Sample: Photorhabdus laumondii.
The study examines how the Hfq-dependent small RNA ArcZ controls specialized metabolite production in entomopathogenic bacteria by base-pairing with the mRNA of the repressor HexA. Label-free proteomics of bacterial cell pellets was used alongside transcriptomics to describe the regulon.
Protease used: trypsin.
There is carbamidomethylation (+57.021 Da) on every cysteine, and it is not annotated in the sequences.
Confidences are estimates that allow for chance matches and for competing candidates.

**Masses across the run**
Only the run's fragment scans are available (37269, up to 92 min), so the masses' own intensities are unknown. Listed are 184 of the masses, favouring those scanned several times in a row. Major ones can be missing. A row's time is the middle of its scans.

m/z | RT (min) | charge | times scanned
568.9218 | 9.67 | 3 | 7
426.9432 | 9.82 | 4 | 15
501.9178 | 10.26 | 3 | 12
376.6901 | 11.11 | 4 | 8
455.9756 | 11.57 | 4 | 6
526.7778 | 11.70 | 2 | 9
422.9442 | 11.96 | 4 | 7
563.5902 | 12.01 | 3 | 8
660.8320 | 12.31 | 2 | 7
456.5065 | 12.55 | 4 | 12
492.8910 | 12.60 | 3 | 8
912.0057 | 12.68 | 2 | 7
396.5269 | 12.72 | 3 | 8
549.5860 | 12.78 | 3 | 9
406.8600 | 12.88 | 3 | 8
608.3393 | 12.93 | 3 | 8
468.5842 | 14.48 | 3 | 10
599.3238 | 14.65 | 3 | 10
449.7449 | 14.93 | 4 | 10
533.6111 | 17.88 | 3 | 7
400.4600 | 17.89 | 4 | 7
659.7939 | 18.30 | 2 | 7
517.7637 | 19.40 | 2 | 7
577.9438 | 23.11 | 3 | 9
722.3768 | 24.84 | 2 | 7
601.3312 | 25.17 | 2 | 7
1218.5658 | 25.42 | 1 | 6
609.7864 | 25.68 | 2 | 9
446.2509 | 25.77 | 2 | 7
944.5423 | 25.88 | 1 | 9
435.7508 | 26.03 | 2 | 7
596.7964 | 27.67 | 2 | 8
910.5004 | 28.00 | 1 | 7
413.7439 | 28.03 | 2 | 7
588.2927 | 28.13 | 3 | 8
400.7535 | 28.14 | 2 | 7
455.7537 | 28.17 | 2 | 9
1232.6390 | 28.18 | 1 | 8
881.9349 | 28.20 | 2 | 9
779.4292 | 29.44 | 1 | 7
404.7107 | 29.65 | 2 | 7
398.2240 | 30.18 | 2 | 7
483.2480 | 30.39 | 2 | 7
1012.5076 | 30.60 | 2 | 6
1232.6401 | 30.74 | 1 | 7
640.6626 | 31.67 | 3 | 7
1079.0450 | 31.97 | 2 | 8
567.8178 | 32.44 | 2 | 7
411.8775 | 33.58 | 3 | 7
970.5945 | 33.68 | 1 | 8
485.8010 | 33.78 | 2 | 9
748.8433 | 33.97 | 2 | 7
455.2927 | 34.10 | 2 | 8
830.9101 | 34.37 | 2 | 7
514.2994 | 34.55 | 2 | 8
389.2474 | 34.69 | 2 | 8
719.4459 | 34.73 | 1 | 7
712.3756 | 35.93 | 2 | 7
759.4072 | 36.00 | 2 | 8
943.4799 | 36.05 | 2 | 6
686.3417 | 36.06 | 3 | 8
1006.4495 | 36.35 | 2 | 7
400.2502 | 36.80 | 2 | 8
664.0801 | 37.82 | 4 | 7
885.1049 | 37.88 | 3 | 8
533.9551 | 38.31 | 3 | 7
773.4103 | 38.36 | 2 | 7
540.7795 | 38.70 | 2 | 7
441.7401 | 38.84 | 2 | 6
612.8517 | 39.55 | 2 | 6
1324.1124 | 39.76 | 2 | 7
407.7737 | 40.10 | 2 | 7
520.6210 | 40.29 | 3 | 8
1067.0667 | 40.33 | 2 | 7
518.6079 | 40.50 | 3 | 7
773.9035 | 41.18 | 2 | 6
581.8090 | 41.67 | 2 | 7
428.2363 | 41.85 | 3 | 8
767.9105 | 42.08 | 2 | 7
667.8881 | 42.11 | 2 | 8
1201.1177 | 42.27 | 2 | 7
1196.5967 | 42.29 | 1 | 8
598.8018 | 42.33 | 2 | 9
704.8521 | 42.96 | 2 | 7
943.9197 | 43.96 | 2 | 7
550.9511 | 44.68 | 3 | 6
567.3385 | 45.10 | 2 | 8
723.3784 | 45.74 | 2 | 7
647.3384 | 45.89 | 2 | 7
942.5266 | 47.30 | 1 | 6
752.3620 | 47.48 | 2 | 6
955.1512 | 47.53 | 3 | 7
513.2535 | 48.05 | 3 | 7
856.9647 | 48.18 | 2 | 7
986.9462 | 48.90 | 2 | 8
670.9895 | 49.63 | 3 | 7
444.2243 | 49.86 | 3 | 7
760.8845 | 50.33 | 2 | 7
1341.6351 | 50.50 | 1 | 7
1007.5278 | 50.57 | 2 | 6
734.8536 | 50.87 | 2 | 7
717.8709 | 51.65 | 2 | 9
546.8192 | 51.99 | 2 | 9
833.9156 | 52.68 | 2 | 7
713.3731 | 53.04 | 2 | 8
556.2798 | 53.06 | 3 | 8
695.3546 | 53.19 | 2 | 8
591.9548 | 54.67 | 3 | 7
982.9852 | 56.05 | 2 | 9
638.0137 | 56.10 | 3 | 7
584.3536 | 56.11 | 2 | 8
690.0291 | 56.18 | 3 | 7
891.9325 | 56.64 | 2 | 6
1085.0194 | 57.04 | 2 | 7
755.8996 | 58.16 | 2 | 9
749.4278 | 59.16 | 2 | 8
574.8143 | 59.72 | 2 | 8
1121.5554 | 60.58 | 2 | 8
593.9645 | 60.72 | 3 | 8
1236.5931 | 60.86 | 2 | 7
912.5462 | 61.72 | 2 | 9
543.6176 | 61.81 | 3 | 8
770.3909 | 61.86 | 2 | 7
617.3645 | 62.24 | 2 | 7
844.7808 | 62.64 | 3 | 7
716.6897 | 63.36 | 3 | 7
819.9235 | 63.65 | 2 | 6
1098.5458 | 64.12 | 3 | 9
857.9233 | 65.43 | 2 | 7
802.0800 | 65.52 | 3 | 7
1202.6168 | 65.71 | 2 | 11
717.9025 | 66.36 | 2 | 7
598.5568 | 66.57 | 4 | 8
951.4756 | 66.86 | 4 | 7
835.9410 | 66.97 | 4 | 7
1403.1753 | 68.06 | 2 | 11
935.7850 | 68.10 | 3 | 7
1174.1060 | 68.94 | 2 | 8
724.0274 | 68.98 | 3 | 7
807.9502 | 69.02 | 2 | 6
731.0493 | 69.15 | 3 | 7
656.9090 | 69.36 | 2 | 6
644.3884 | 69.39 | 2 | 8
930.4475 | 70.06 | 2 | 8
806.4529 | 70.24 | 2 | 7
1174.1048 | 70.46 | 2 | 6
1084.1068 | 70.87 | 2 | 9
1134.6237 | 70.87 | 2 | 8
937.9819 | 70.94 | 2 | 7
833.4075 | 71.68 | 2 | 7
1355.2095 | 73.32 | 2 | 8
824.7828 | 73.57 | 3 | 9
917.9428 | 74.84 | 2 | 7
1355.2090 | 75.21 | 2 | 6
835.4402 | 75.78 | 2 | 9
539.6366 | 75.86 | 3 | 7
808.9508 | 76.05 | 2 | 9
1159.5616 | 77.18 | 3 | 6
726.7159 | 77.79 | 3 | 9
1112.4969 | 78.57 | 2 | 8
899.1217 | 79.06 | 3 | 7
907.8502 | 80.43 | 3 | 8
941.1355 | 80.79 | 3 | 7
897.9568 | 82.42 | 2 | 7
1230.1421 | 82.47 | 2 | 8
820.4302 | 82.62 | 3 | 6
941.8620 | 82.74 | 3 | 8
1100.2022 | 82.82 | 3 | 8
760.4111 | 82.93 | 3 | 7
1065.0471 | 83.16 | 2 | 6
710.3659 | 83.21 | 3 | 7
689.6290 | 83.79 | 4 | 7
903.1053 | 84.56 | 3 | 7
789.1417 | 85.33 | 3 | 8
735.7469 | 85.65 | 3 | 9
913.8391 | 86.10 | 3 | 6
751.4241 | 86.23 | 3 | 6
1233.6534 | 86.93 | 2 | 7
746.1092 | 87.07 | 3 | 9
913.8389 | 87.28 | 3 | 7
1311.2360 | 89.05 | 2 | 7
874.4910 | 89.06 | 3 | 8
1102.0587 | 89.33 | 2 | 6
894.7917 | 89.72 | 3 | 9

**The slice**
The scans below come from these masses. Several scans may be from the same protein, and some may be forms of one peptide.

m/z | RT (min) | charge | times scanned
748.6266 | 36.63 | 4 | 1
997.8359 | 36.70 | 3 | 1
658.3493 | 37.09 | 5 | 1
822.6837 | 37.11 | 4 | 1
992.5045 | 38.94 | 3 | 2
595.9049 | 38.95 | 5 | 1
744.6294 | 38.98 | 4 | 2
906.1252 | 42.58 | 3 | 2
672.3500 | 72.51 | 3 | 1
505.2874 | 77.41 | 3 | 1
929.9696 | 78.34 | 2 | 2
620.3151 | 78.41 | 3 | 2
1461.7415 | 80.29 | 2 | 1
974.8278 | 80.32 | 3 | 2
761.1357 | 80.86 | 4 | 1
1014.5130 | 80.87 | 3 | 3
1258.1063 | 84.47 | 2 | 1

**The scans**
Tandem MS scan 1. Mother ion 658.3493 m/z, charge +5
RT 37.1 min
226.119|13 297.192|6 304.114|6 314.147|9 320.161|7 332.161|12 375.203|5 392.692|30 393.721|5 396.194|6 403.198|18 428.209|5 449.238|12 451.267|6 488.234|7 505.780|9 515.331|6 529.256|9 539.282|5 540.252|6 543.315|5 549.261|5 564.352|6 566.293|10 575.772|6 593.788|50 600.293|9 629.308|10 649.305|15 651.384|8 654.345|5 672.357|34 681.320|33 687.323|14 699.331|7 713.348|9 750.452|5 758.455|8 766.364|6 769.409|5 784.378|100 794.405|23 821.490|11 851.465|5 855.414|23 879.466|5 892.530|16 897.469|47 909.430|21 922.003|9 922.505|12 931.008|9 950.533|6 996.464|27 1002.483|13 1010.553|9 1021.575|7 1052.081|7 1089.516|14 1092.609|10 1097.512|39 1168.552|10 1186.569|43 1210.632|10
Best candidate: ALKTEEPQIAEPAKPVASVAAPSFAPSAGGHMK (high)
Source protein: PTS system mannose-specific EIIAB component (manX, Q7N3L8)
Annotation: 529.26 = y5; 600.29 = y6; 687.32 = y7; 784.38 = y8; 392.69 = y8 2+; 855.41 = y9; 428.21 = y9 2+; 1002.48 = y10; 1089.52 = y11; 1186.57 = y12; 593.79 = y12 2+; 396.19 = y12 3+; 629.31 = y13 2+; 543.32 = b5; 672.36 = b6; 769.41 = b7; 897.47 = b8; 449.24 = b8 2+; 1010.55 = b9; 505.78 = b9 2+; 1210.63 = b11; 654.35 = b12 2+; 931.01 = b18 2+; 766.36 = y8-H2O; 1168.55 = y12-H2O; 879.47 = b8-H2O; 922.00 = b18-H2O 2+; 226.12 = int PQ; 297.19 = int PAK; 314.15 = int PSF-H2O; 332.16 = int PSF; 403.20 = int APSF; 488.23 = int KTEE; 539.28 = int PQIAE; 564.35 = int PAKPVA; 922.51 = b18-H2O 2+ isotope

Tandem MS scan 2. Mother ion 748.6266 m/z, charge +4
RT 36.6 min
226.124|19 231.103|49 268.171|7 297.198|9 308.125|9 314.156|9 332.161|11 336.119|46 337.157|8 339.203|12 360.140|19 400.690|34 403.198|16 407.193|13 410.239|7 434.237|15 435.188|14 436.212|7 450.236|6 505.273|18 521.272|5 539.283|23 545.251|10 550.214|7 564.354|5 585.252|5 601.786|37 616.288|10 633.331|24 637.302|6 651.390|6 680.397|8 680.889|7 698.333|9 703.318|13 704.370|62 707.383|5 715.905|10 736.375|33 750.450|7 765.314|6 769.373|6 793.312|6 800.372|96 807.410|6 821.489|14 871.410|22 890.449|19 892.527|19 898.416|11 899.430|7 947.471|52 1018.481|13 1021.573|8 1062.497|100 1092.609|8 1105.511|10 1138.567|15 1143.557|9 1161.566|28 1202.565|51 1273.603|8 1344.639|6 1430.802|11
Best candidate: TEEPQIAEPAKPVASVAAPSFAPSAGGHM(ox)K (high)
Source protein: PTS system mannose-specific EIIAB component (manX, Q7N3L8)
Annotation: 545.25 = y5; 616.29 = y6; 703.32 = y7; 800.37 = y8; 400.69 = y8 2+; 871.41 = y9; 436.21 = y9 2+; 1018.48 = y10; 1105.51 = y11; 1202.57 = y12; 601.79 = y12 2+; 1273.60 = y13; 637.30 = y13 2+; 1344.64 = y14; 360.14 = b3; 585.25 = b5; 698.33 = b6; 769.37 = b7; 898.42 = b8; 736.38 = y8-CH4SO; 807.41 = y9-CH4SO; 1138.57 = y12-CH4SO; 890.45 = y19-H2O 2+; 332.16 = int PSF; 339.20 = int PQI; 403.20 = int APSF; 410.24 = int PQIA; 539.28 = int PQIAE; 564.35 = int PAKPVA; 899.43 = b8 isotope
Further peaks fit a co-eluting peptide: DGYVDGWAQAGTTR, 2+, precursor 748.84. Ions: 336.12 = b3; 434.24 = y4; 435.19 = b4; 505.27 = y5; 550.21 = b5; 633.33 = y6; 704.37 = y7; 793.31 = b7; 947.47 = y9; 1062.50 = y10; 1161.57 = y11

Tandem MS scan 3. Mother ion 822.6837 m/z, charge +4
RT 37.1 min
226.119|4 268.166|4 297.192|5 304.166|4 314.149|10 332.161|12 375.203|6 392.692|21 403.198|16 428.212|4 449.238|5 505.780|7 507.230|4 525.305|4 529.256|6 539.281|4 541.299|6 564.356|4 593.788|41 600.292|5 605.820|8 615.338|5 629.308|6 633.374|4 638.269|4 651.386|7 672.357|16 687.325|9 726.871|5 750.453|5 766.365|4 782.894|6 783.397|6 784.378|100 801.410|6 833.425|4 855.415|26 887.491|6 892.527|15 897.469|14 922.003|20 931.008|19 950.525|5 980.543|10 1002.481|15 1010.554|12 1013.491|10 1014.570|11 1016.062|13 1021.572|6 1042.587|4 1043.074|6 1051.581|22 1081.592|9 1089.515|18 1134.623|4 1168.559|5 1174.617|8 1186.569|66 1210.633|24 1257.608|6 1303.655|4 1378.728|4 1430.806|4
The same neutral mass as scan 1, in a different charge state and at about the same time. The peaks in common include that scan's y8 2+, y9, y9 2+, y10, y11, y12, y12 2+ and y13 2+.
Best candidate: ALKTEEPQIAEPAKPVASVAAPSFAPSAGGHMK (high)
Source protein: PTS system mannose-specific EIIAB component (manX, Q7N3L8)
Annotation: 529.26 = y5; 600.29 = y6; 687.33 = y7; 784.38 = y8; 392.69 = y8 2+; 855.42 = y9; 428.21 = y9 2+; 1002.48 = y10; 1089.52 = y11; 1186.57 = y12; 593.79 = y12 2+; 1257.61 = y13; 629.31 = y13 2+; 672.36 = b6; 897.47 = b8; 449.24 = b8 2+; 1010.55 = b9; 505.78 = b9 2+; 1081.59 = b10; 541.30 = b10 2+; 1210.63 = b11; 605.82 = b11 2+; 1378.73 = b13; 887.49 = b17 2+; 931.01 = b18 2+; 980.54 = b19 2+; 1016.06 = b20 2+; 1051.58 = b21 2+; 766.37 = y8-H2O; 1168.56 = y12-H2O; 525.31 = b5-H2O; 922.00 = b18-H2O 2+; 1043.07 = b21-NH3 2+; 1134.62 = b23-H2O 2+; 226.12 = int PQ; 268.17 = int PVA; 297.19 = int PAK; 314.15 = int PSF-H2O; 332.16 = int PSF; 403.20 = int APSF; 507.23 = int PSAGGH; 539.28 = int PQIAE; 564.36 = int PAKPVA

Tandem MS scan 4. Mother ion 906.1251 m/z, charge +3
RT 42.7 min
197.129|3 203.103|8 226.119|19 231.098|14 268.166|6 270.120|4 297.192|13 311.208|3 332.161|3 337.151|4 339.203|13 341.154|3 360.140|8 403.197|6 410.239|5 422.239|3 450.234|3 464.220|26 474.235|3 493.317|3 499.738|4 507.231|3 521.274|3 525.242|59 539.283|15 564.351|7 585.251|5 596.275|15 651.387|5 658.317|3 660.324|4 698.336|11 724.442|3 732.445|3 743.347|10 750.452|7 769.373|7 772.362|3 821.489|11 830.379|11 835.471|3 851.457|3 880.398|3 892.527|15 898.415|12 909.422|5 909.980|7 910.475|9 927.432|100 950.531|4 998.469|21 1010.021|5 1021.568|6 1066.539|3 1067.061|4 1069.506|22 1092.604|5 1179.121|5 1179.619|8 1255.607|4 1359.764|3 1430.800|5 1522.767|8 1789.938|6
Compared with scan 2, this peptide measures about 275.12 Da lighter. Shared peaks include scan 2's b3, b5, b6, b7 and b8. Moved by the same mass: that scan's y5 to 270.12 (y3 here), y8 to 525.24 (y6 here), y9 to 596.28 (y7 here), y10 to 743.35 (y8 here), y11 to 830.38 (y9 here).
Best candidate: TEEPQIAEPAKPVASVAAPSFAPSAGGH (high)
Source protein: PTS system mannose-specific EIIAB component (manX, Q7N3L8)
Annotation: 270.12 = y3; 341.15 = y4; 525.24 = y6; 596.28 = y7; 743.35 = y8; 830.38 = y9; 927.43 = y10; 464.22 = y10 2+; 998.47 = y11; 499.74 = y11 2+; 1069.51 = y12; 1255.61 = y14; 1522.77 = y17; 909.98 = y20 2+; 1010.02 = y22 2+; 1179.12 = y25 2+; 231.10 = b2; 360.14 = b3; 585.25 = b5; 698.34 = b6; 769.37 = b7; 898.42 = b8; 1789.94 = b18; 507.23 = y6-H2O; 909.42 = y10-H2O; 880.40 = b8-H2O; 203.10 = a2; 197.13 = int PV; 226.12 = int PQ; 268.17 = int PVA; 297.19 = int PAK; 332.16 = int PSF; 339.20 = int PQI; 403.20 = int APSF; 410.24 = int PQIA; 493.32 = int PAKPV; 539.28 = int PQIAE; 564.35 = int PAKPVA; 910.48 = y20 2+ isotope; 1179.62 = y25 2+ isotope

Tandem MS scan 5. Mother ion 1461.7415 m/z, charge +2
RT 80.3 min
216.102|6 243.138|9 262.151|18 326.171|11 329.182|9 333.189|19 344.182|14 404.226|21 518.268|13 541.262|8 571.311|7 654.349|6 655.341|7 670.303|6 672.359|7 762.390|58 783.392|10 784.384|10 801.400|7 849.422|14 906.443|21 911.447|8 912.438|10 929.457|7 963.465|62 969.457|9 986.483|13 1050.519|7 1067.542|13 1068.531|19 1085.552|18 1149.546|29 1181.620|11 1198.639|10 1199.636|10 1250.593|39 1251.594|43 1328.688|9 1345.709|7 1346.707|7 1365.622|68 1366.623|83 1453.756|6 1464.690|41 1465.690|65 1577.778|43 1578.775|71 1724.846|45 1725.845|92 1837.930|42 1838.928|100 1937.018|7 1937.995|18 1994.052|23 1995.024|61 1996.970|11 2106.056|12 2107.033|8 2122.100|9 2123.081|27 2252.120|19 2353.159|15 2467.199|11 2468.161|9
Best candidate: LETLNTEQGVLFLVDTWGGSPFNAASR (high)
Source protein: PTS system mannose-specific EIIAB component (manX, Q7N3L8)
Annotation: 262.15 = y2; 333.19 = y3; 404.23 = y4; 518.27 = y5; 762.39 = y7; 849.42 = y8; 906.44 = y9; 963.47 = y10; 1149.55 = y11; 1250.59 = y12; 1365.62 = y13; 1464.69 = y14; 1577.78 = y15; 1724.85 = y16; 1837.93 = y17; 1937.02 = y18; 2122.10 = y20; 243.14 = b2; 344.18 = b3; 571.31 = b5; 672.36 = b6; 801.40 = b7; 929.46 = b8; 986.48 = b9; 1085.55 = b10; 1198.64 = b11; 1345.71 = b12; 326.17 = b3-H2O; 654.35 = b6-H2O; 783.39 = b7-H2O; 784.38 = b7-NH3; 911.45 = b8-H2O; 912.44 = b8-NH3; 969.46 = b9-NH3; 1067.54 = b10-H2O; 1068.53 = b10-NH3; 1181.62 = b11-NH3; 1328.69 = b12-NH3; 216.10 = int NT; 329.18 = int TLN; 1199.64 = b11 isotope; 1251.59 = y12 isotope; 1346.71 = b12 isotope; 1366.62 = y13 isotope; 1465.69 = y14 isotope; 1578.78 = y15 isotope; 1725.85 = y16 isotope

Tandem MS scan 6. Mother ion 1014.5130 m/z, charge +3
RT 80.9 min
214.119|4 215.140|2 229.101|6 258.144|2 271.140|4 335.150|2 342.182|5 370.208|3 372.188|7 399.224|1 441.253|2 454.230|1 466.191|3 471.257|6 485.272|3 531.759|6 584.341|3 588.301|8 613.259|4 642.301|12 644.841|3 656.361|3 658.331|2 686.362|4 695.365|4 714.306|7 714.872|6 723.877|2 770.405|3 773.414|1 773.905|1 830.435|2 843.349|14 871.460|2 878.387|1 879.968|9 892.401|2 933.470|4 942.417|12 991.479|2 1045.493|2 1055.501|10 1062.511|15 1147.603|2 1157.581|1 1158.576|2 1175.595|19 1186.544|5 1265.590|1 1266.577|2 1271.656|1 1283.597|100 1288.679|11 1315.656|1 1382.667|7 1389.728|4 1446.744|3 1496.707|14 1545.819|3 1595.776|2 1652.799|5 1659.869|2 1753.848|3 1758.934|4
Best candidate: IAVDKENYEIITGVNVPMLVETFMCR (high)
Source protein: PTS system mannose-specific EIIAB component (manX, Q7N3L8)
Annotation: 335.15 = y2; 466.19 = y3; 613.26 = y4; 714.31 = y5; 843.35 = y6; 942.42 = y7; 1055.50 = y8; 1186.54 = y9; 1283.60 = y10; 642.30 = y10 2+; 1382.67 = y11; 1496.71 = y12; 1595.78 = y13; 1652.80 = y14; 1753.85 = y15; 399.22 = b4; 656.36 = b6; 770.41 = b7; 933.47 = b8; 1062.51 = b9; 531.76 = b9 2+; 1175.60 = b10; 588.30 = b10 2+; 1288.68 = b11; 644.84 = b11 2+; 1389.73 = b12; 695.37 = b12 2+; 1446.74 = b13; 723.88 = b13 2+; 1545.82 = b14; 773.41 = b14 2+; 1659.87 = b15; 830.44 = b15 2+; 1758.93 = b16; 879.97 = b16 2+; 1265.59 = y10-H2O; 1266.58 = y10-NH3; 1045.49 = b9-NH3; 1157.58 = b10-H2O; 1158.58 = b10-NH3; 1271.66 = b11-NH3; 686.36 = b12-H2O 2+; 714.87 = b13-H2O 2+; 871.46 = b16-NH3 2+; 1147.60 = a10; 214.12 = int VN; 215.14 = int IT; 229.10 = int PM; 258.14 = int KE; 271.14 = int GVN; 342.18 = int PML; 370.21 = int GVNV; 372.19 = int KEN; 441.25 = int VPML; 773.91 = b14 2+ isotope

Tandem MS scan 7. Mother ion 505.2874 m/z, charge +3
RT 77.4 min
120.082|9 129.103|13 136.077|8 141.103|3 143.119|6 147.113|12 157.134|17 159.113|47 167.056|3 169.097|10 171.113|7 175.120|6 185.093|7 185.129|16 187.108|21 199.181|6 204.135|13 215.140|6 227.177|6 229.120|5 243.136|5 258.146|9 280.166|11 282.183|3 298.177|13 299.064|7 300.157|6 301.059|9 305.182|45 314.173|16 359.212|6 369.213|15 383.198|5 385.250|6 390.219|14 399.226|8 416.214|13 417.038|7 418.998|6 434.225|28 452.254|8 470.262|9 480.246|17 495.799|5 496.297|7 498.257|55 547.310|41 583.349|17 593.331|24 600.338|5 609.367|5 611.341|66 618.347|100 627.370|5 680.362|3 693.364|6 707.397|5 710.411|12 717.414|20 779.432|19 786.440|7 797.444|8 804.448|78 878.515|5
Best candidate: PSLAELVSVALETGK (high)
Source protein: PTS system mannose-specific EIIAB component (manX, Q7N3L8)
Annotation: 147.11 = y1; 204.14 = y2; 305.18 = y3; 434.23 = y4; 547.31 = y5; 618.35 = y6; 717.41 = y7; 359.21 = y7 2+; 804.45 = y8; 185.09 = b2; 298.18 = b3; 369.21 = b4; 498.26 = b5; 611.34 = b6; 710.41 = b7; 797.44 = b8; 129.10 = y1-H2O; 187.11 = y2-NH3; 416.21 = y4-H2O; 600.34 = y6-H2O; 786.44 = y8-H2O; 280.17 = b3-H2O; 480.25 = b5-H2O; 593.33 = b6-H2O; 779.43 = b8-H2O; 470.26 = a5; 583.35 = a6; 143.12 = int VA-CO; 157.13 = int LA-CO; 171.11 = int VA; 185.13 = int LA; 215.14 = int EL-CO; 243.14 = int EL; 258.15 = int SVA; 314.17 = int LAE

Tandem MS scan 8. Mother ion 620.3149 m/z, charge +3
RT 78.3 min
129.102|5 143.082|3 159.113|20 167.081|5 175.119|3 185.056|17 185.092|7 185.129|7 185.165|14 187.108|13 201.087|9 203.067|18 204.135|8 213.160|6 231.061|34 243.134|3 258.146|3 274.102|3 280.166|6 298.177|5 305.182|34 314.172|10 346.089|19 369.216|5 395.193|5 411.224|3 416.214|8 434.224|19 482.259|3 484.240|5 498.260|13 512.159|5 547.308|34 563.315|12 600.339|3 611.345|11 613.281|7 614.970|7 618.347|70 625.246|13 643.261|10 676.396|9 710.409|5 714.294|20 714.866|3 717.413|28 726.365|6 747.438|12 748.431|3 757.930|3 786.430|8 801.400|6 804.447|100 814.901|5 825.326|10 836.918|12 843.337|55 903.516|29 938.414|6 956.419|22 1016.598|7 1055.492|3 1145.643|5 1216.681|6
Against scan 7, this peptide measures about 345.08 Da heavier. The peaks in common include that scan's y2, y3, y4, y5, y6, y7 and y8. Shifted by that mass: scan 7's b3 to 643.26 (b6 here), b4 to 714.29 (b7 here), b5 to 843.34 (b8 here), b6 to 956.42 (b9 here), b7 to 1055.49 (b10 here).
Best candidate: DDDPSLAELVSVALETGK (high)
Source protein: PTS system mannose-specific EIIAB component (manX, Q7N3L8)
Annotation: 204.14 = y2; 305.18 = y3; 434.22 = y4; 547.31 = y5; 618.35 = y6; 717.41 = y7; 804.45 = y8; 903.52 = y9; 1016.60 = y10; 1145.64 = y11; 1216.68 = y12; 231.06 = b2; 346.09 = b3; 643.26 = b6; 714.29 = b7; 843.34 = b8; 956.42 = b9; 1055.49 = b10; 129.10 = y1-H2O; 187.11 = y2-NH3; 416.21 = y4-H2O; 600.34 = y6-H2O; 786.43 = y8-H2O; 512.16 = b5-H2O; 625.25 = b6-H2O; 825.33 = b8-H2O; 938.41 = b9-H2O; 203.07 = a2; 167.08 = int PS-H2O; 185.09 = int PS; 185.13 = int LA; 185.17 = int LV-CO; 201.09 = int AE; 213.16 = int LV; 243.13 = int EL; 258.15 = int SVA; 280.17 = int PSL-H2O; 298.18 = int PSL; 314.17 = int LAE; 369.22 = int PSLA; 498.26 = int PSLAE; 611.35 = int PSLAEL

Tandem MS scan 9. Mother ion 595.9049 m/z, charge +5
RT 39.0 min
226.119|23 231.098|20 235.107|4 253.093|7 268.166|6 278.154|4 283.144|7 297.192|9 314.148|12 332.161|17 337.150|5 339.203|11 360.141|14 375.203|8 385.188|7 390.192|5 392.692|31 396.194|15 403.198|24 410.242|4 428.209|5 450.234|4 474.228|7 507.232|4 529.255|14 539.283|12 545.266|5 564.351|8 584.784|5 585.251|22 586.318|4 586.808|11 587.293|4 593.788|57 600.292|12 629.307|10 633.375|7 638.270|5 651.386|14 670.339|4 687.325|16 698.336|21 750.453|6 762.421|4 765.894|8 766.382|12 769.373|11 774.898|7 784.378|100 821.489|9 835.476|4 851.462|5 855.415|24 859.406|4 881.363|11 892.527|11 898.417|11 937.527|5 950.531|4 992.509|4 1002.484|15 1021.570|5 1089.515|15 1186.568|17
Compared with scan 2, the neutral mass is about 15.99 Da lighter. The peaks in common include that scan's b3, b5, b6, b7 and b8. Shifted by that mass, divided by the ion's charge: scan 2's y5 to 529.26, y6 to 600.29, y7 to 687.33, y8 to 784.38, y8 2+ to 392.69.
Best candidate: TEEPQIAEPAKPVASVAAPSFAPSAGGHMK (high)
Source protein: PTS system mannose-specific EIIAB component (manX, Q7N3L8)
Annotation: 278.15 = y2; 529.26 = y5; 600.29 = y6; 687.33 = y7; 784.38 = y8; 392.69 = y8 2+; 855.42 = y9; 428.21 = y9 2+; 1002.48 = y10; 1089.52 = y11; 545.27 = y11 2+; 1186.57 = y12; 593.79 = y12 2+; 396.19 = y12 3+; 629.31 = y13 2+; 231.10 = b2; 360.14 = b3; 585.25 = b5; 698.34 = b6; 769.37 = b7; 898.42 = b8; 774.90 = b15 2+; 584.78 = y12-H2O 2+; 765.89 = b15-H2O 2+; 670.34 = a6; 992.51 = prec 3+; 226.12 = int PQ; 235.11 = int SF; 268.17 = int PVA; 297.19 = int PAK; 314.15 = int PSF-H2O; 332.16 = int PSF; 339.20 = int PQI; 403.20 = int APSF; 410.24 = int PQIA; 507.23 = int PSAGGH; 539.28 = int PQIAE; 564.35 = int PAKPVA

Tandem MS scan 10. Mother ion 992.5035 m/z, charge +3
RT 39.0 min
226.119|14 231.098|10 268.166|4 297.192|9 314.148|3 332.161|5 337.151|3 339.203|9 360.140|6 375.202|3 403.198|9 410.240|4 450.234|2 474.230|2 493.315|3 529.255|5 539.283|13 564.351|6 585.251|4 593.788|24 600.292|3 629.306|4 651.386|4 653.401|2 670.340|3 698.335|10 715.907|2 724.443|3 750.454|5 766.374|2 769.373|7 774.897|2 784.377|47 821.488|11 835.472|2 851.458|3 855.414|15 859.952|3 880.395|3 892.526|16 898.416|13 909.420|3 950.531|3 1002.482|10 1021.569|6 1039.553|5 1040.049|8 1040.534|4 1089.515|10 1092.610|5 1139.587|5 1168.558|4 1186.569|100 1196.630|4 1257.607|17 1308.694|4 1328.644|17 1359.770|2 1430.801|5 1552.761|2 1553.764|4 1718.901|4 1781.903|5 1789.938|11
Same neutral mass as scan 9, in a different charge state and at about the same time. Shared peaks include scan 9's y6, y8, y9, y10, y11, y12, y12 2+ and y13 2+.
Best candidate: TEEPQIAEPAKPVASVAAPSFAPSAGGHMK (high)
Source protein: PTS system mannose-specific EIIAB component (manX, Q7N3L8)
Annotation: 529.26 = y5; 600.29 = y6; 784.38 = y8; 855.41 = y9; 1002.48 = y10; 1089.52 = y11; 1186.57 = y12; 593.79 = y12 2+; 1257.61 = y13; 629.31 = y13 2+; 1328.64 = y14; 1781.90 = y19; 1039.55 = y22 2+; 1139.59 = y24 2+; 1308.69 = y27 2+; 231.10 = b2; 360.14 = b3; 585.25 = b5; 698.34 = b6; 769.37 = b7; 898.42 = b8; 774.90 = b15 2+; 1718.90 = b17; 859.95 = b17 2+; 1789.94 = b18; 766.37 = y8-H2O; 1168.56 = y12-H2O; 670.34 = a6; 226.12 = int PQ; 268.17 = int PVA; 297.19 = int PAK; 314.15 = int PSF-H2O; 332.16 = int PSF; 339.20 = int PQI; 403.20 = int APSF; 410.24 = int PQIA; 493.32 = int PAKPV; 539.28 = int PQIAE; 564.35 = int PAKPVA; 1040.05 = y22 2+ isotope; 1040.53 = y22 2+ 2nd isotope

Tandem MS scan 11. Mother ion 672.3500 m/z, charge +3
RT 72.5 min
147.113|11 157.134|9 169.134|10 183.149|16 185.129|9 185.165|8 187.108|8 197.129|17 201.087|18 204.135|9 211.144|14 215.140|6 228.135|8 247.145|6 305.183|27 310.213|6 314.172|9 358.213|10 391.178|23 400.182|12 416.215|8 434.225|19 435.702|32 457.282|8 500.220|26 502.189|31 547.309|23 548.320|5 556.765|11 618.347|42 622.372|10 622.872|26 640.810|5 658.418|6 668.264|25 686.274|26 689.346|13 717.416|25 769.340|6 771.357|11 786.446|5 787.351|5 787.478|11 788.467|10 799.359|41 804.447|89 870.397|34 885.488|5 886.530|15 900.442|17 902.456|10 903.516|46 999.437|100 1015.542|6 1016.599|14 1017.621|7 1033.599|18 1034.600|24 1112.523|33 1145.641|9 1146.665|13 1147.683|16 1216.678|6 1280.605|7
Compared with scan 8, the neutral mass is about 156.11 Da heavier. Shared peaks include scan 8's y5, y6, y7, y8, y9, y10, y11 and y12. Moved by the same mass: scan 8's b3 to 502.19 (b4 here), b6 to 799.36 (b7 here), b7 to 870.40 (b8 here), b8 to 999.44 (b9 here), b9 to 1112.52 (b10 here).
Best candidate: RDDDPSLAELVSVALETGK (high)
Source protein: PTS system mannose-specific EIIAB component (manX, Q7N3L8)
Annotation: 147.11 = y1; 204.14 = y2; 305.18 = y3; 434.23 = y4; 547.31 = y5; 618.35 = y6; 717.42 = y7; 804.45 = y8; 903.52 = y9; 1016.60 = y10; 1145.64 = y11; 1216.68 = y12; 502.19 = b4; 686.27 = b6; 799.36 = b7; 400.18 = b7 2+; 870.40 = b8; 435.70 = b8 2+; 999.44 = b9; 500.22 = b9 2+; 1112.52 = b10; 556.77 = b10 2+; 187.11 = y2-NH3; 416.22 = y4-H2O; 668.26 = b6-H2O; 391.18 = b7-H2O 2+; 1280.61 = b12-H2O; 640.81 = b12-H2O 2+; 771.36 = a7; 157.13 = int LA-CO; 185.13 = int LA; 201.09 = int AE; 314.17 = int LAE; 548.32 = y5 isotope

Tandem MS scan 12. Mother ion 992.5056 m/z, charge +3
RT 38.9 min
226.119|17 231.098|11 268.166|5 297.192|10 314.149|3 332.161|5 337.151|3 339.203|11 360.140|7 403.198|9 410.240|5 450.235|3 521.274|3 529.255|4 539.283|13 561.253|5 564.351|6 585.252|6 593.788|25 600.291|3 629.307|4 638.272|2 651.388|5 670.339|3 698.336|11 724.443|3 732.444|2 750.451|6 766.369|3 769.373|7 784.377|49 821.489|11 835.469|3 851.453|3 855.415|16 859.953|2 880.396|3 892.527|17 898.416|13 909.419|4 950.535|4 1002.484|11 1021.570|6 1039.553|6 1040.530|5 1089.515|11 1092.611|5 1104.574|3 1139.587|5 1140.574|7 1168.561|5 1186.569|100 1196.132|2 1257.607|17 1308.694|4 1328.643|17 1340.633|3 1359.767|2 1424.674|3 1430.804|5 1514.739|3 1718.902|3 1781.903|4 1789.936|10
Same precursor as scan 10 and at about the same time. The peaks in common include scan 10's y12 2+, y13, y13 2+, y14, y19, y22 2+, y24 2+ and y27 2+.
Best candidate: TEEPQIAEPAKPVASVAAPSFAPSAGGHMK (high)
Source protein: PTS system mannose-specific EIIAB component (manX, Q7N3L8)
Annotation: 529.26 = y5; 600.29 = y6; 784.38 = y8; 855.42 = y9; 1002.48 = y10; 1089.52 = y11; 1186.57 = y12; 593.79 = y12 2+; 1257.61 = y13; 629.31 = y13 2+; 1328.64 = y14; 1514.74 = y16; 1781.90 = y19; 1039.55 = y22 2+; 1139.59 = y24 2+; 1196.13 = y25 2+; 1308.69 = y27 2+; 231.10 = b2; 360.14 = b3; 585.25 = b5; 698.34 = b6; 769.37 = b7; 898.42 = b8; 1718.90 = b17; 859.95 = b17 2+; 1789.94 = b18; 766.37 = y8-H2O; 1168.56 = y12-H2O; 670.34 = a6; 226.12 = int PQ; 268.17 = int PVA; 297.19 = int PAK; 314.15 = int PSF-H2O; 332.16 = int PSF; 339.20 = int PQI; 403.20 = int APSF; 410.24 = int PQIA; 539.28 = int PQIAE; 564.35 = int PAKPVA

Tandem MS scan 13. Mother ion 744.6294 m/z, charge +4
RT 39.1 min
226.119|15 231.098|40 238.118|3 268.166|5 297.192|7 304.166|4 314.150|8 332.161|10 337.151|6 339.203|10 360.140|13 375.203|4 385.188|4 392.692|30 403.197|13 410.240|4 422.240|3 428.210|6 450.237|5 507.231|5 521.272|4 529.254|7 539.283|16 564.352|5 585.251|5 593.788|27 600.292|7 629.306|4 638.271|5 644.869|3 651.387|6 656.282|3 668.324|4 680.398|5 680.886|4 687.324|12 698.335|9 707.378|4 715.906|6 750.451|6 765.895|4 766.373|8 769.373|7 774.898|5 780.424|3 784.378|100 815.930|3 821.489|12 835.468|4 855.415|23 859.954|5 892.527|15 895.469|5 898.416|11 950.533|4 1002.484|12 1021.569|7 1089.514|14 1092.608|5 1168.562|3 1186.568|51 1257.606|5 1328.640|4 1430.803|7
Same neutral mass as scan 10, at another charge and at about the same time. Shared peaks include scan 10's y9, y10, y11, y12, y12 2+, y13, y13 2+ and y14.
Best candidate: TEEPQIAEPAKPVASVAAPSFAPSAGGHMK (high)
Source protein: PTS system mannose-specific EIIAB component (manX, Q7N3L8)
Annotation: 529.25 = y5; 600.29 = y6; 687.32 = y7; 784.38 = y8; 392.69 = y8 2+; 855.42 = y9; 428.21 = y9 2+; 1002.48 = y10; 1089.51 = y11; 1186.57 = y12; 593.79 = y12 2+; 1257.61 = y13; 629.31 = y13 2+; 1328.64 = y14; 231.10 = b2; 360.14 = b3; 585.25 = b5; 698.34 = b6; 769.37 = b7; 898.42 = b8; 774.90 = b15 2+; 859.95 = b17 2+; 895.47 = b18 2+; 766.37 = y8-H2O; 1168.56 = y12-H2O; 765.90 = b15-H2O 2+; 226.12 = int PQ; 268.17 = int PVA; 297.19 = int PAK; 314.15 = int PSF-H2O; 332.16 = int PSF; 339.20 = int PQI; 403.20 = int APSF; 410.24 = int PQIA; 507.23 = int PSAGGH; 539.28 = int PQIAE; 564.35 = int PAKPVA

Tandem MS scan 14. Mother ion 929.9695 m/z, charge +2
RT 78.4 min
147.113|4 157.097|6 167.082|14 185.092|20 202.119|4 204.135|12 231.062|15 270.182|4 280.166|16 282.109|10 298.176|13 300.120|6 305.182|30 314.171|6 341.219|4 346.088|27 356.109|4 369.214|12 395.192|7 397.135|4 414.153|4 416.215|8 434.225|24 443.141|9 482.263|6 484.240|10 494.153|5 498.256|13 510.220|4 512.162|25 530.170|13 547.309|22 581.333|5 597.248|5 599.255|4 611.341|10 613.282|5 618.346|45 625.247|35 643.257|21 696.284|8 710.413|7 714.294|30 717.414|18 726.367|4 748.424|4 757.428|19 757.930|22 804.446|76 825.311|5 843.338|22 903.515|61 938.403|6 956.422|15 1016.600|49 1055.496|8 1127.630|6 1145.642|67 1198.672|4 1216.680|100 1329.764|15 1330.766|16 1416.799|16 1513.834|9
The same neutral mass as scan 8, at another charge and at about the same time. The peaks in common include scan 8's y5, y6, y7, y8, y9, y10, y11 and y12.
Best candidate: DDDPSLAELVSVALETGK (high)
Source protein: PTS system mannose-specific EIIAB component (manX, Q7N3L8)
Annotation: 147.11 = y1; 204.14 = y2; 305.18 = y3; 434.23 = y4; 547.31 = y5; 618.35 = y6; 717.41 = y7; 804.45 = y8; 903.52 = y9; 1016.60 = y10; 1145.64 = y11; 1216.68 = y12; 1329.76 = y13; 1416.80 = y14; 757.43 = y15 2+; 231.06 = b2; 346.09 = b3; 443.14 = b4; 530.17 = b5; 643.26 = b6; 714.29 = b7; 843.34 = b8; 956.42 = b9; 1055.50 = b10; 416.22 = y4-H2O; 1127.63 = y11-H2O; 1198.67 = y12-H2O; 748.42 = y15-H2O 2+; 512.16 = b5-H2O; 625.25 = b6-H2O; 696.28 = b7-H2O; 938.40 = b9-H2O; 157.10 = int PS-CO; 167.08 = int PS-H2O; 185.09 = int PS; 280.17 = int PSL-H2O; 282.11 = int DPS-H2O; 298.18 = int PSL; 300.12 = int DPS; 314.17 = int LAE; 369.21 = int PSLA; 498.26 = int PSLAE; 611.34 = int PSLAEL; 757.93 = y15 2+ isotope; 1330.77 = y13 isotope

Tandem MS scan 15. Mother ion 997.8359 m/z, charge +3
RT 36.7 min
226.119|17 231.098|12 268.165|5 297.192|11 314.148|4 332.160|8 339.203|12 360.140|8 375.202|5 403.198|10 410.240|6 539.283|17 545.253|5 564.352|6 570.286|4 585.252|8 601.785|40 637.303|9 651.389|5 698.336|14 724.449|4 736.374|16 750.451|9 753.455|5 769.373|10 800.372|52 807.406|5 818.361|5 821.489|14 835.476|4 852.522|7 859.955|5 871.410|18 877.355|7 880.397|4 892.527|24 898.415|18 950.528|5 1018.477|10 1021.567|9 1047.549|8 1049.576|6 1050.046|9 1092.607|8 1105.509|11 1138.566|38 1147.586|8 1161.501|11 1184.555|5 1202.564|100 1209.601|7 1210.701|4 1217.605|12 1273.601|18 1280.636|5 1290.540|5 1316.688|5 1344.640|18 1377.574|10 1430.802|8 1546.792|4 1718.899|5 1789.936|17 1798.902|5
The same neutral mass as scan 2, at another charge and at about the same time. Shared peaks include that scan's y9, y10, y11, y12, y12 2+, y13, y13 2+ and y14.
Best candidate: TEEPQIAEPAKPVASVAAPSFAPSAGGHM(ox)K (fairly high)
Source protein: PTS system mannose-specific EIIAB component (manX, Q7N3L8)
Annotation: 545.25 = y5; 800.37 = y8; 871.41 = y9; 1018.48 = y10; 1105.51 = y11; 1202.56 = y12; 601.79 = y12 2+; 1273.60 = y13; 637.30 = y13 2+; 1344.64 = y14; 1047.55 = y22 2+; 1147.59 = y24 2+; 1316.69 = y27 2+; 231.10 = b2; 360.14 = b3; 585.25 = b5; 698.34 = b6; 769.37 = b7; 898.42 = b8; 1718.90 = b17; 859.96 = b17 2+; 1789.94 = b18; 736.37 = y8-CH4SO; 807.41 = y9-CH4SO; 1138.57 = y12-CH4SO; 1184.56 = y12-H2O; 1209.60 = y13-CH4SO; 1280.64 = y14-CH4SO; 226.12 = int PQ; 268.17 = int PVA; 297.19 = int PAK; 314.15 = int PSF-H2O; 332.16 = int PSF; 339.20 = int PQI; 403.20 = int APSF; 410.24 = int PQIA; 539.28 = int PQIAE; 564.35 = int PAKPVA

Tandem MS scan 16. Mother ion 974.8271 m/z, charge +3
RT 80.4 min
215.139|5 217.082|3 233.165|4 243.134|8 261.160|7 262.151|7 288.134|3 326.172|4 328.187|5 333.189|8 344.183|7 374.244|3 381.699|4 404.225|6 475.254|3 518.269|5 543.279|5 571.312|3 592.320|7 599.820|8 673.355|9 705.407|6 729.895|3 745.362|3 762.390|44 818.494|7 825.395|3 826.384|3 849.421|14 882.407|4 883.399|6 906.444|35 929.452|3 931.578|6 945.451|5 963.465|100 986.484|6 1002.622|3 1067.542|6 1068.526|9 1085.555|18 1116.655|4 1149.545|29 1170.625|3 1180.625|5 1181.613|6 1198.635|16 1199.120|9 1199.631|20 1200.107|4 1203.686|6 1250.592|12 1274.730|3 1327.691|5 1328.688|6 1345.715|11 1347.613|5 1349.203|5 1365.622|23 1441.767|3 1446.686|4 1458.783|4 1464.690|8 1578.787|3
Same neutral mass as scan 5, in a different charge state and at about the same time. Recurring here: scan 5's y7, y8, y9, y10, y11, y12, y13 and y14.
Best candidate: LETLNTEQGVLFLVDTWGGSPFNAASR (high)
Source protein: PTS system mannose-specific EIIAB component (manX, Q7N3L8)
Annotation: 262.15 = y2; 333.19 = y3; 404.23 = y4; 518.27 = y5; 762.39 = y7; 381.70 = y7 2+; 849.42 = y8; 906.44 = y9; 963.47 = y10; 1149.55 = y11; 1250.59 = y12; 1365.62 = y13; 1464.69 = y14; 243.13 = b2; 344.18 = b3; 571.31 = b5; 929.45 = b8; 986.48 = b9; 1085.56 = b10; 1198.64 = b11; 1458.78 = b13; 745.36 = y7-NH3; 945.45 = y10-H2O; 1347.61 = y13-H2O; 1446.69 = y14-H2O; 326.17 = b3-H2O; 1067.54 = b10-H2O; 1068.53 = b10-NH3; 1180.63 = b11-H2O; 1181.61 = b11-NH3; 1327.69 = b12-H2O; 1441.77 = b13-NH3; 215.14 = a2; 1170.63 = a11; 217.08 = int DT; 233.17 = int LF-CO; 261.16 = int LF; 288.13 = int TW; 328.19 = int LVD; 374.24 = int LFL; 475.25 = int FLVD; 1199.63 = b11 isotope; 1328.69 = b12-H2O isotope

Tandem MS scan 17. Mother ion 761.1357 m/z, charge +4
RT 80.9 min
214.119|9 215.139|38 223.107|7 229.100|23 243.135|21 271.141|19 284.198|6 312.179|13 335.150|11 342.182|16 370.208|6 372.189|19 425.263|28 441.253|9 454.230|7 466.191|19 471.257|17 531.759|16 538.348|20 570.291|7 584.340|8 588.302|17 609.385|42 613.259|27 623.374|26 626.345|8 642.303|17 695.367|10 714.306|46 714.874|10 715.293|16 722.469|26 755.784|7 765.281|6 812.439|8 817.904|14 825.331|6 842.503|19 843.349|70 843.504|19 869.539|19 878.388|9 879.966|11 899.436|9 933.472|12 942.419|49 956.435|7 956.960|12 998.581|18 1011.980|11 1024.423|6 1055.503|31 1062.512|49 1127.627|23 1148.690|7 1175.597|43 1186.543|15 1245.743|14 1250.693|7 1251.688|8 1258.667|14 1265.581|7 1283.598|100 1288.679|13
The same neutral mass as scan 6, at another charge and at about the same time. Recurring here: scan 6's y4, y5, y6, y7, y8, y9, y10 and y10 2+.
Best candidate: IAVDKENYEIITGVNVPMLVETFMCR (high)
Source protein: PTS system mannose-specific EIIAB component (manX, Q7N3L8)
Annotation: 335.15 = y2; 466.19 = y3; 613.26 = y4; 714.31 = y5; 843.35 = y6; 942.42 = y7; 1055.50 = y8; 1186.54 = y9; 1283.60 = y10; 642.30 = y10 2+; 284.20 = b3; 933.47 = b8; 1062.51 = b9; 531.76 = b9 2+; 1175.60 = b10; 588.30 = b10 2+; 1288.68 = b11; 695.37 = b12 2+; 879.97 = b16 2+; 1265.58 = y10-H2O; 817.90 = y14-H2O 2+; 714.87 = b13-H2O 2+; 214.12 = int VN; 215.14 = int IT; 229.10 = int PM; 243.14 = int EI; 271.14 = int GVN; 342.18 = int PML; 370.21 = int GVNV; 372.19 = int KEN; 441.25 = int VPML; 570.29 = int PMLVE

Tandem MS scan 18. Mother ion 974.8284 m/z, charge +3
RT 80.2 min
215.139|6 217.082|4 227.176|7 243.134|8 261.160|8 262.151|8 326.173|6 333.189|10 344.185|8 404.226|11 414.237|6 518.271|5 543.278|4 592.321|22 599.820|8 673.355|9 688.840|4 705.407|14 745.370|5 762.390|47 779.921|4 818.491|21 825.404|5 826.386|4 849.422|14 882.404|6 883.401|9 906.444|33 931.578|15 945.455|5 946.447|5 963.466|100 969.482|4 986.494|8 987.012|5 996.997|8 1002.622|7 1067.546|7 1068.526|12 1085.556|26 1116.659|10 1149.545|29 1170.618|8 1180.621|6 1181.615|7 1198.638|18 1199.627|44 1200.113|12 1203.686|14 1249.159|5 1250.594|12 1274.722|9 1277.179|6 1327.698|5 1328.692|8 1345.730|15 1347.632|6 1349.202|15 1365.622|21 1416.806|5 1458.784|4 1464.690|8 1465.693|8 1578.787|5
Same precursor as scan 16 and at about the same time. Shared peaks include scan 16's y7, y8, y9, y10, y11, y12, y13 and y14.
Best candidate: LETLNTEQGVLFLVDTWGGSPFNAASR (high)
Source protein: PTS system mannose-specific EIIAB component (manX, Q7N3L8)
Annotation: 262.15 = y2; 333.19 = y3; 404.23 = y4; 518.27 = y5; 762.39 = y7; 849.42 = y8; 906.44 = y9; 963.47 = y10; 1149.55 = y11; 1250.59 = y12; 1365.62 = y13; 1464.69 = y14; 243.13 = b2; 344.19 = b3; 1085.56 = b10; 1198.64 = b11; 1458.78 = b13; 745.37 = y7-NH3; 945.46 = y10-H2O; 946.45 = y10-NH3; 326.17 = b3-H2O; 1067.55 = b10-H2O; 1068.53 = b10-NH3; 1180.62 = b11-H2O; 1181.62 = b11-NH3; 1327.70 = b12-H2O; 215.14 = a2; 217.08 = int DT; 261.16 = int LF; 1328.69 = b12-H2O isotope; 1465.69 = y14 isotope

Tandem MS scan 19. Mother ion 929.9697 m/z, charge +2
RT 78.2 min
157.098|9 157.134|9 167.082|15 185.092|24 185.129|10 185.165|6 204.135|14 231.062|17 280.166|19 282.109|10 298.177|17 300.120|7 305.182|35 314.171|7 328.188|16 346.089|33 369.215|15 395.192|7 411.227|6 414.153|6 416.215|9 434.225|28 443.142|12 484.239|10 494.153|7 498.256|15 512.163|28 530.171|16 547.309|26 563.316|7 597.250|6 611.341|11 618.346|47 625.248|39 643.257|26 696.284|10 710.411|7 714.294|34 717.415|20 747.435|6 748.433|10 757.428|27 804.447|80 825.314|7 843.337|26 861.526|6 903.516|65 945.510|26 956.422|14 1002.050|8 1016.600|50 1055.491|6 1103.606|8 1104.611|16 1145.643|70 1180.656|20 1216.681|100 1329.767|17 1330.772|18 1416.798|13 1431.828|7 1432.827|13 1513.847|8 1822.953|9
Same precursor as scan 14 and at about the same time. Shared peaks include scan 14's y8, y9, y10, y11, y12, y13, y14 and y15 2+.
Best candidate: DDDPSLAELVSVALETGK (high)
Source protein: PTS system mannose-specific EIIAB component (manX, Q7N3L8)
Annotation: 204.14 = y2; 305.18 = y3; 434.23 = y4; 547.31 = y5; 618.35 = y6; 717.42 = y7; 804.45 = y8; 903.52 = y9; 1016.60 = y10; 1145.64 = y11; 1216.68 = y12; 1329.77 = y13; 1416.80 = y14; 1513.85 = y15; 757.43 = y15 2+; 231.06 = b2; 346.09 = b3; 443.14 = b4; 530.17 = b5; 643.26 = b6; 714.29 = b7; 843.34 = b8; 956.42 = b9; 1055.49 = b10; 416.22 = y4-H2O; 512.16 = b5-H2O; 625.25 = b6-H2O; 696.28 = b7-H2O; 157.10 = int PS-CO; 157.13 = int LA-CO; 167.08 = int PS-H2O; 185.09 = int PS; 185.13 = int LA; 280.17 = int PSL-H2O; 282.11 = int DPS-H2O; 298.18 = int PSL; 300.12 = int DPS; 314.17 = int LAE; 369.22 = int PSLA; 498.26 = int PSLAE; 611.34 = int PSLAEL; 1330.77 = y13 isotope
Further peaks fit a co-eluting peptide: VLDVTLLNELALSSLTR, 2+, precursor 929.04. Ions: 328.19 = b3; 563.32 = y5; 747.44 = y7; 1103.61 = y10

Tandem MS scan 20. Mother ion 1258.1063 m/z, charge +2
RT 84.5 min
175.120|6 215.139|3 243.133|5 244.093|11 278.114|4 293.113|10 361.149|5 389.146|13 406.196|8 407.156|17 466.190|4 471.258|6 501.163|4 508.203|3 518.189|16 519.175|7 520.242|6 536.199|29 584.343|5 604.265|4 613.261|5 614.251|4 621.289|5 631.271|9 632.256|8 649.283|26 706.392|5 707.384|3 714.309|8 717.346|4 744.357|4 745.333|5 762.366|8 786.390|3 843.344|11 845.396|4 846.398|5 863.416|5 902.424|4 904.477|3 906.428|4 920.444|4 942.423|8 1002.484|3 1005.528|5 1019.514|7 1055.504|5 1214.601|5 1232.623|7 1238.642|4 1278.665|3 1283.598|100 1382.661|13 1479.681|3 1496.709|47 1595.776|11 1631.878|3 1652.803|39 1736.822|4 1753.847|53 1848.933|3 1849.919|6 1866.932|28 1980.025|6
Compared with scan 17, the neutral mass is about 526.32 Da lighter. Recurring here: scan 17's y3, y4, y5, y6, y7, y8 and y10. Moved by the same mass: that scan's b8 to 407.16 (b3 here), b9 to 536.20 (b4 here), b10 to 649.28 (b5 here), b11 to 762.37 (b6 here).
Best candidate: ENYEIITGVNVPMLVETFMCR (high)
Source protein: PTS system mannose-specific EIIAB component (manX, Q7N3L8)
Annotation: 175.12 = y1; 466.19 = y3; 613.26 = y4; 714.31 = y5; 843.34 = y6; 942.42 = y7; 1055.50 = y8; 1283.60 = y10; 1382.66 = y11; 1496.71 = y12; 1595.78 = y13; 1652.80 = y14; 1753.85 = y15; 1866.93 = y16; 1980.03 = y17; 244.09 = b2; 407.16 = b3; 536.20 = b4; 649.28 = b5; 762.37 = b6; 863.42 = b7; 920.44 = b8; 1019.51 = b9; 1232.62 = b11; 1479.68 = y12-NH3; 1736.82 = y15-NH3; 1848.93 = y16-H2O; 1849.92 = y16-NH3; 389.15 = b3-H2O; 518.19 = b4-H2O; 519.18 = b4-NH3; 631.27 = b5-H2O; 632.26 = b5-NH3; 744.36 = b6-H2O; 745.33 = b6-NH3; 845.40 = b7-H2O; 846.40 = b7-NH3; 902.42 = b8-H2O; 1002.48 = b9-NH3; 1214.60 = b11-H2O; 508.20 = a4; 621.29 = a5; 215.14 = int IT; 243.13 = int EI; 278.11 = int NY; 293.11 = int YE; 406.20 = int YEI; 520.24 = int NYEI

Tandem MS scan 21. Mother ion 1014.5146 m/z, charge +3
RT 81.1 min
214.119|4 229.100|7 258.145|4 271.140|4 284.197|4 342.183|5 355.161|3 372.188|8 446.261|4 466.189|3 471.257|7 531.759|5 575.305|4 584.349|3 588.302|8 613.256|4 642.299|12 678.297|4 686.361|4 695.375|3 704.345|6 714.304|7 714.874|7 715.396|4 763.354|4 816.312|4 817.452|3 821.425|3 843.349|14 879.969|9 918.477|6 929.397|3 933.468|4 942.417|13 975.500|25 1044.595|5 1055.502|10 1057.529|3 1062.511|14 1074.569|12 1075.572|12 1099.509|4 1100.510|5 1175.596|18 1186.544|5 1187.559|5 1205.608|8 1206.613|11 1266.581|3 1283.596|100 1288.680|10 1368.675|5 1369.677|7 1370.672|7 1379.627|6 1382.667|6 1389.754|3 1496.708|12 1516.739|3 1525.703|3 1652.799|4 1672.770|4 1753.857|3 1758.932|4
The same precursor as scan 6 and at about the same time. Recurring here: that scan's y8, y9, y10, y10 2+, y11, y12, y14 and y15.
Best candidate: IAVDKENYEIITGVNVPMLVETFMCR (high)
Source protein: PTS system mannose-specific EIIAB component (manX, Q7N3L8)
Annotation: 466.19 = y3; 613.26 = y4; 714.30 = y5; 843.35 = y6; 942.42 = y7; 1055.50 = y8; 1186.54 = y9; 1283.60 = y10; 642.30 = y10 2+; 1382.67 = y11; 1496.71 = y12; 1652.80 = y14; 1753.86 = y15; 284.20 = b3; 933.47 = b8; 1062.51 = b9; 531.76 = b9 2+; 1175.60 = b10; 588.30 = b10 2+; 1288.68 = b11; 695.38 = b12 2+; 1758.93 = b16; 879.97 = b16 2+; 1266.58 = y10-NH3; 1370.67 = y23-H2O 2+; 686.36 = b12-H2O 2+; 714.87 = b13-H2O 2+; 821.43 = b15-H2O 2+; 1206.61 = b22-NH3 2+; 214.12 = int VN; 229.10 = int PM; 258.15 = int KE; 271.14 = int GVN; 342.18 = int PML; 372.19 = int KEN; 1187.56 = y9 isotope
Further peaks fit a co-eluting peptide: GILDGDYDHLPEQAFYMVGTIEEAVEK, 3+, precursor 1013.82. Ions: 446.26 = y4; 575.31 = y5; 704.35 = y6; 918.48 = y8; 975.50 = y9; 1074.57 = y10; 1099.51 = b10; 1205.61 = y11; 1368.68 = y12

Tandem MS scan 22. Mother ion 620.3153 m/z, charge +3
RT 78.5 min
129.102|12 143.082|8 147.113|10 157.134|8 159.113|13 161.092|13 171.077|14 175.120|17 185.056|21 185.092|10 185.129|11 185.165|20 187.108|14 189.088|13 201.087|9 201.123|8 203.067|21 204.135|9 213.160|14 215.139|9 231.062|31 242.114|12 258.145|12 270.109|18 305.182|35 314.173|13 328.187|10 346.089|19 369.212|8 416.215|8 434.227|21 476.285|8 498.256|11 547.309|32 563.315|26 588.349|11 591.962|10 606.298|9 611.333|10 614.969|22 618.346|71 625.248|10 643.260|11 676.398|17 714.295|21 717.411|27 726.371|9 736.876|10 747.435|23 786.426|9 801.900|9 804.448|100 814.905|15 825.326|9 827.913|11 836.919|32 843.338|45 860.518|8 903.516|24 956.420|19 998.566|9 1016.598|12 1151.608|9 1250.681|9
Same neutral mass as scan 14, in a different charge state and at about the same time. Shared peaks include that scan's y3, y4, y5, y6, y7, y8, y9 and y10.
Best candidate: DDDPSLAELVSVALETGK (high)
Source protein: PTS system mannose-specific EIIAB component (manX, Q7N3L8)
Annotation: 147.11 = y1; 204.14 = y2; 305.18 = y3; 434.23 = y4; 547.31 = y5; 618.35 = y6; 717.41 = y7; 804.45 = y8; 903.52 = y9; 1016.60 = y10; 231.06 = b2; 346.09 = b3; 643.26 = b6; 714.30 = b7; 843.34 = b8; 956.42 = b9; 129.10 = y1-H2O; 187.11 = y2-NH3; 416.22 = y4-H2O; 625.25 = b6-H2O; 825.33 = b8-H2O; 203.07 = a2; 157.13 = int LA-CO; 185.09 = int PS; 185.13 = int LA; 201.09 = int AE; 201.12 = int SL; 258.15 = int SVA; 314.17 = int LAE; 369.21 = int PSLA; 498.26 = int PSLAE; 611.33 = int PSLAEL
Further peaks fit a co-eluting peptide: VLDVTLLNELALSSLTR, 3+, precursor 619.70. Ions: 175.12 = y1; 213.16 = b2; 328.19 = b3; 476.29 = y4; 563.32 = y5; 676.40 = y6; 747.44 = y7; 860.52 = y8

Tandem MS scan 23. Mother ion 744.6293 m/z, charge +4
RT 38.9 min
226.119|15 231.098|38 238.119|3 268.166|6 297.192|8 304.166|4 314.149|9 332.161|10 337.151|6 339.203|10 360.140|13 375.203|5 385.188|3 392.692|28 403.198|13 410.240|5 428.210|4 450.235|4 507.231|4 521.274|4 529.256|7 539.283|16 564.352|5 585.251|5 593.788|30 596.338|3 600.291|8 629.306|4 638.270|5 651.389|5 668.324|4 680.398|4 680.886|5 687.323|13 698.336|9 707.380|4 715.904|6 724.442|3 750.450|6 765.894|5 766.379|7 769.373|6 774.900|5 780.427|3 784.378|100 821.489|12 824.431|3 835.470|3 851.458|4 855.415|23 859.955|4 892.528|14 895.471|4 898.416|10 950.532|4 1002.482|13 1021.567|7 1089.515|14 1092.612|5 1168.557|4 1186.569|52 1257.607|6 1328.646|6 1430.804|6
Same neutral mass as scan 9, in a different charge state and at about the same time. Recurring here: scan 9's y8 2+, y9, y9 2+, y10, y11, y12, y12 2+ and y13 2+.
Best candidate: TEEPQIAEPAKPVASVAAPSFAPSAGGHMK (high)
Source protein: PTS system mannose-specific EIIAB component (manX, Q7N3L8)
Annotation: 529.26 = y5; 600.29 = y6; 687.32 = y7; 784.38 = y8; 392.69 = y8 2+; 855.42 = y9; 428.21 = y9 2+; 1002.48 = y10; 1089.52 = y11; 1186.57 = y12; 593.79 = y12 2+; 1257.61 = y13; 629.31 = y13 2+; 1328.65 = y14; 231.10 = b2; 360.14 = b3; 585.25 = b5; 698.34 = b6; 769.37 = b7; 898.42 = b8; 774.90 = b15 2+; 824.43 = b16 2+; 859.96 = b17 2+; 895.47 = b18 2+; 1168.56 = y12-H2O; 765.89 = b15-H2O 2+; 226.12 = int PQ; 268.17 = int PVA; 297.19 = int PAK; 314.15 = int PSF-H2O; 332.16 = int PSF; 339.20 = int PQI; 403.20 = int APSF; 410.24 = int PQIA; 507.23 = int PSAGGH; 539.28 = int PQIAE; 564.35 = int PAKPVA

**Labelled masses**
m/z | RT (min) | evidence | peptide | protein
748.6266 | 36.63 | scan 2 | TEEPQIAEPAKPVASVAAPSFAPSAGGHM(ox)K | manX
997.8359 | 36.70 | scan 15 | TEEPQIAEPAKPVASVAAPSFAPSAGGHM(ox)K | manX
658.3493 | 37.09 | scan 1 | ALKTEEPQIAEPAKPVASVAAPSFAPSAGGHMK | manX
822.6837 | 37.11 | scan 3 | ALKTEEPQIAEPAKPVASVAAPSFAPSAGGHMK | manX
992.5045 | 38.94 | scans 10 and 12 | TEEPQIAEPAKPVASVAAPSFAPSAGGHMK | manX
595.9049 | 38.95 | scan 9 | TEEPQIAEPAKPVASVAAPSFAPSAGGHMK | manX
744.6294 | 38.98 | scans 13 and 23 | TEEPQIAEPAKPVASVAAPSFAPSAGGHMK | manX
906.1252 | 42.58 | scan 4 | TEEPQIAEPAKPVASVAAPSFAPSAGGH | manX
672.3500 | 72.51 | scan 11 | RDDDPSLAELVSVALETGK | manX
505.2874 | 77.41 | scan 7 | PSLAELVSVALETGK | manX
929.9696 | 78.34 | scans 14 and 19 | DDDPSLAELVSVALETGK | manX
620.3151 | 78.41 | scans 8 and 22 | DDDPSLAELVSVALETGK | manX
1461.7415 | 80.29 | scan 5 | LETLNTEQGVLFLVDTWGGSPFNAASR | manX
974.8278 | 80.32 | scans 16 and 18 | LETLNTEQGVLFLVDTWGGSPFNAASR | manX
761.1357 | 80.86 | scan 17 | IAVDKENYEIITGVNVPMLVETFMCR | manX
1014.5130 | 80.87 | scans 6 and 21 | IAVDKENYEIITGVNVPMLVETFMCR | manX
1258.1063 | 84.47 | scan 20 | ENYEIITGVNVPMLVETFMCR | manX

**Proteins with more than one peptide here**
- Scans 1, 2, 3, 4, 5, 6, 7, 8, 9, 10, 11, 12, 13, 14, 15, 16, 17, 18, 19, 20, 21, 22 and 23: 9 peptides of PTS system mannose-specific EIIAB component (manX, Q7N3L8). These scans cover residues 53-123 and 128-160 of its 327 residues.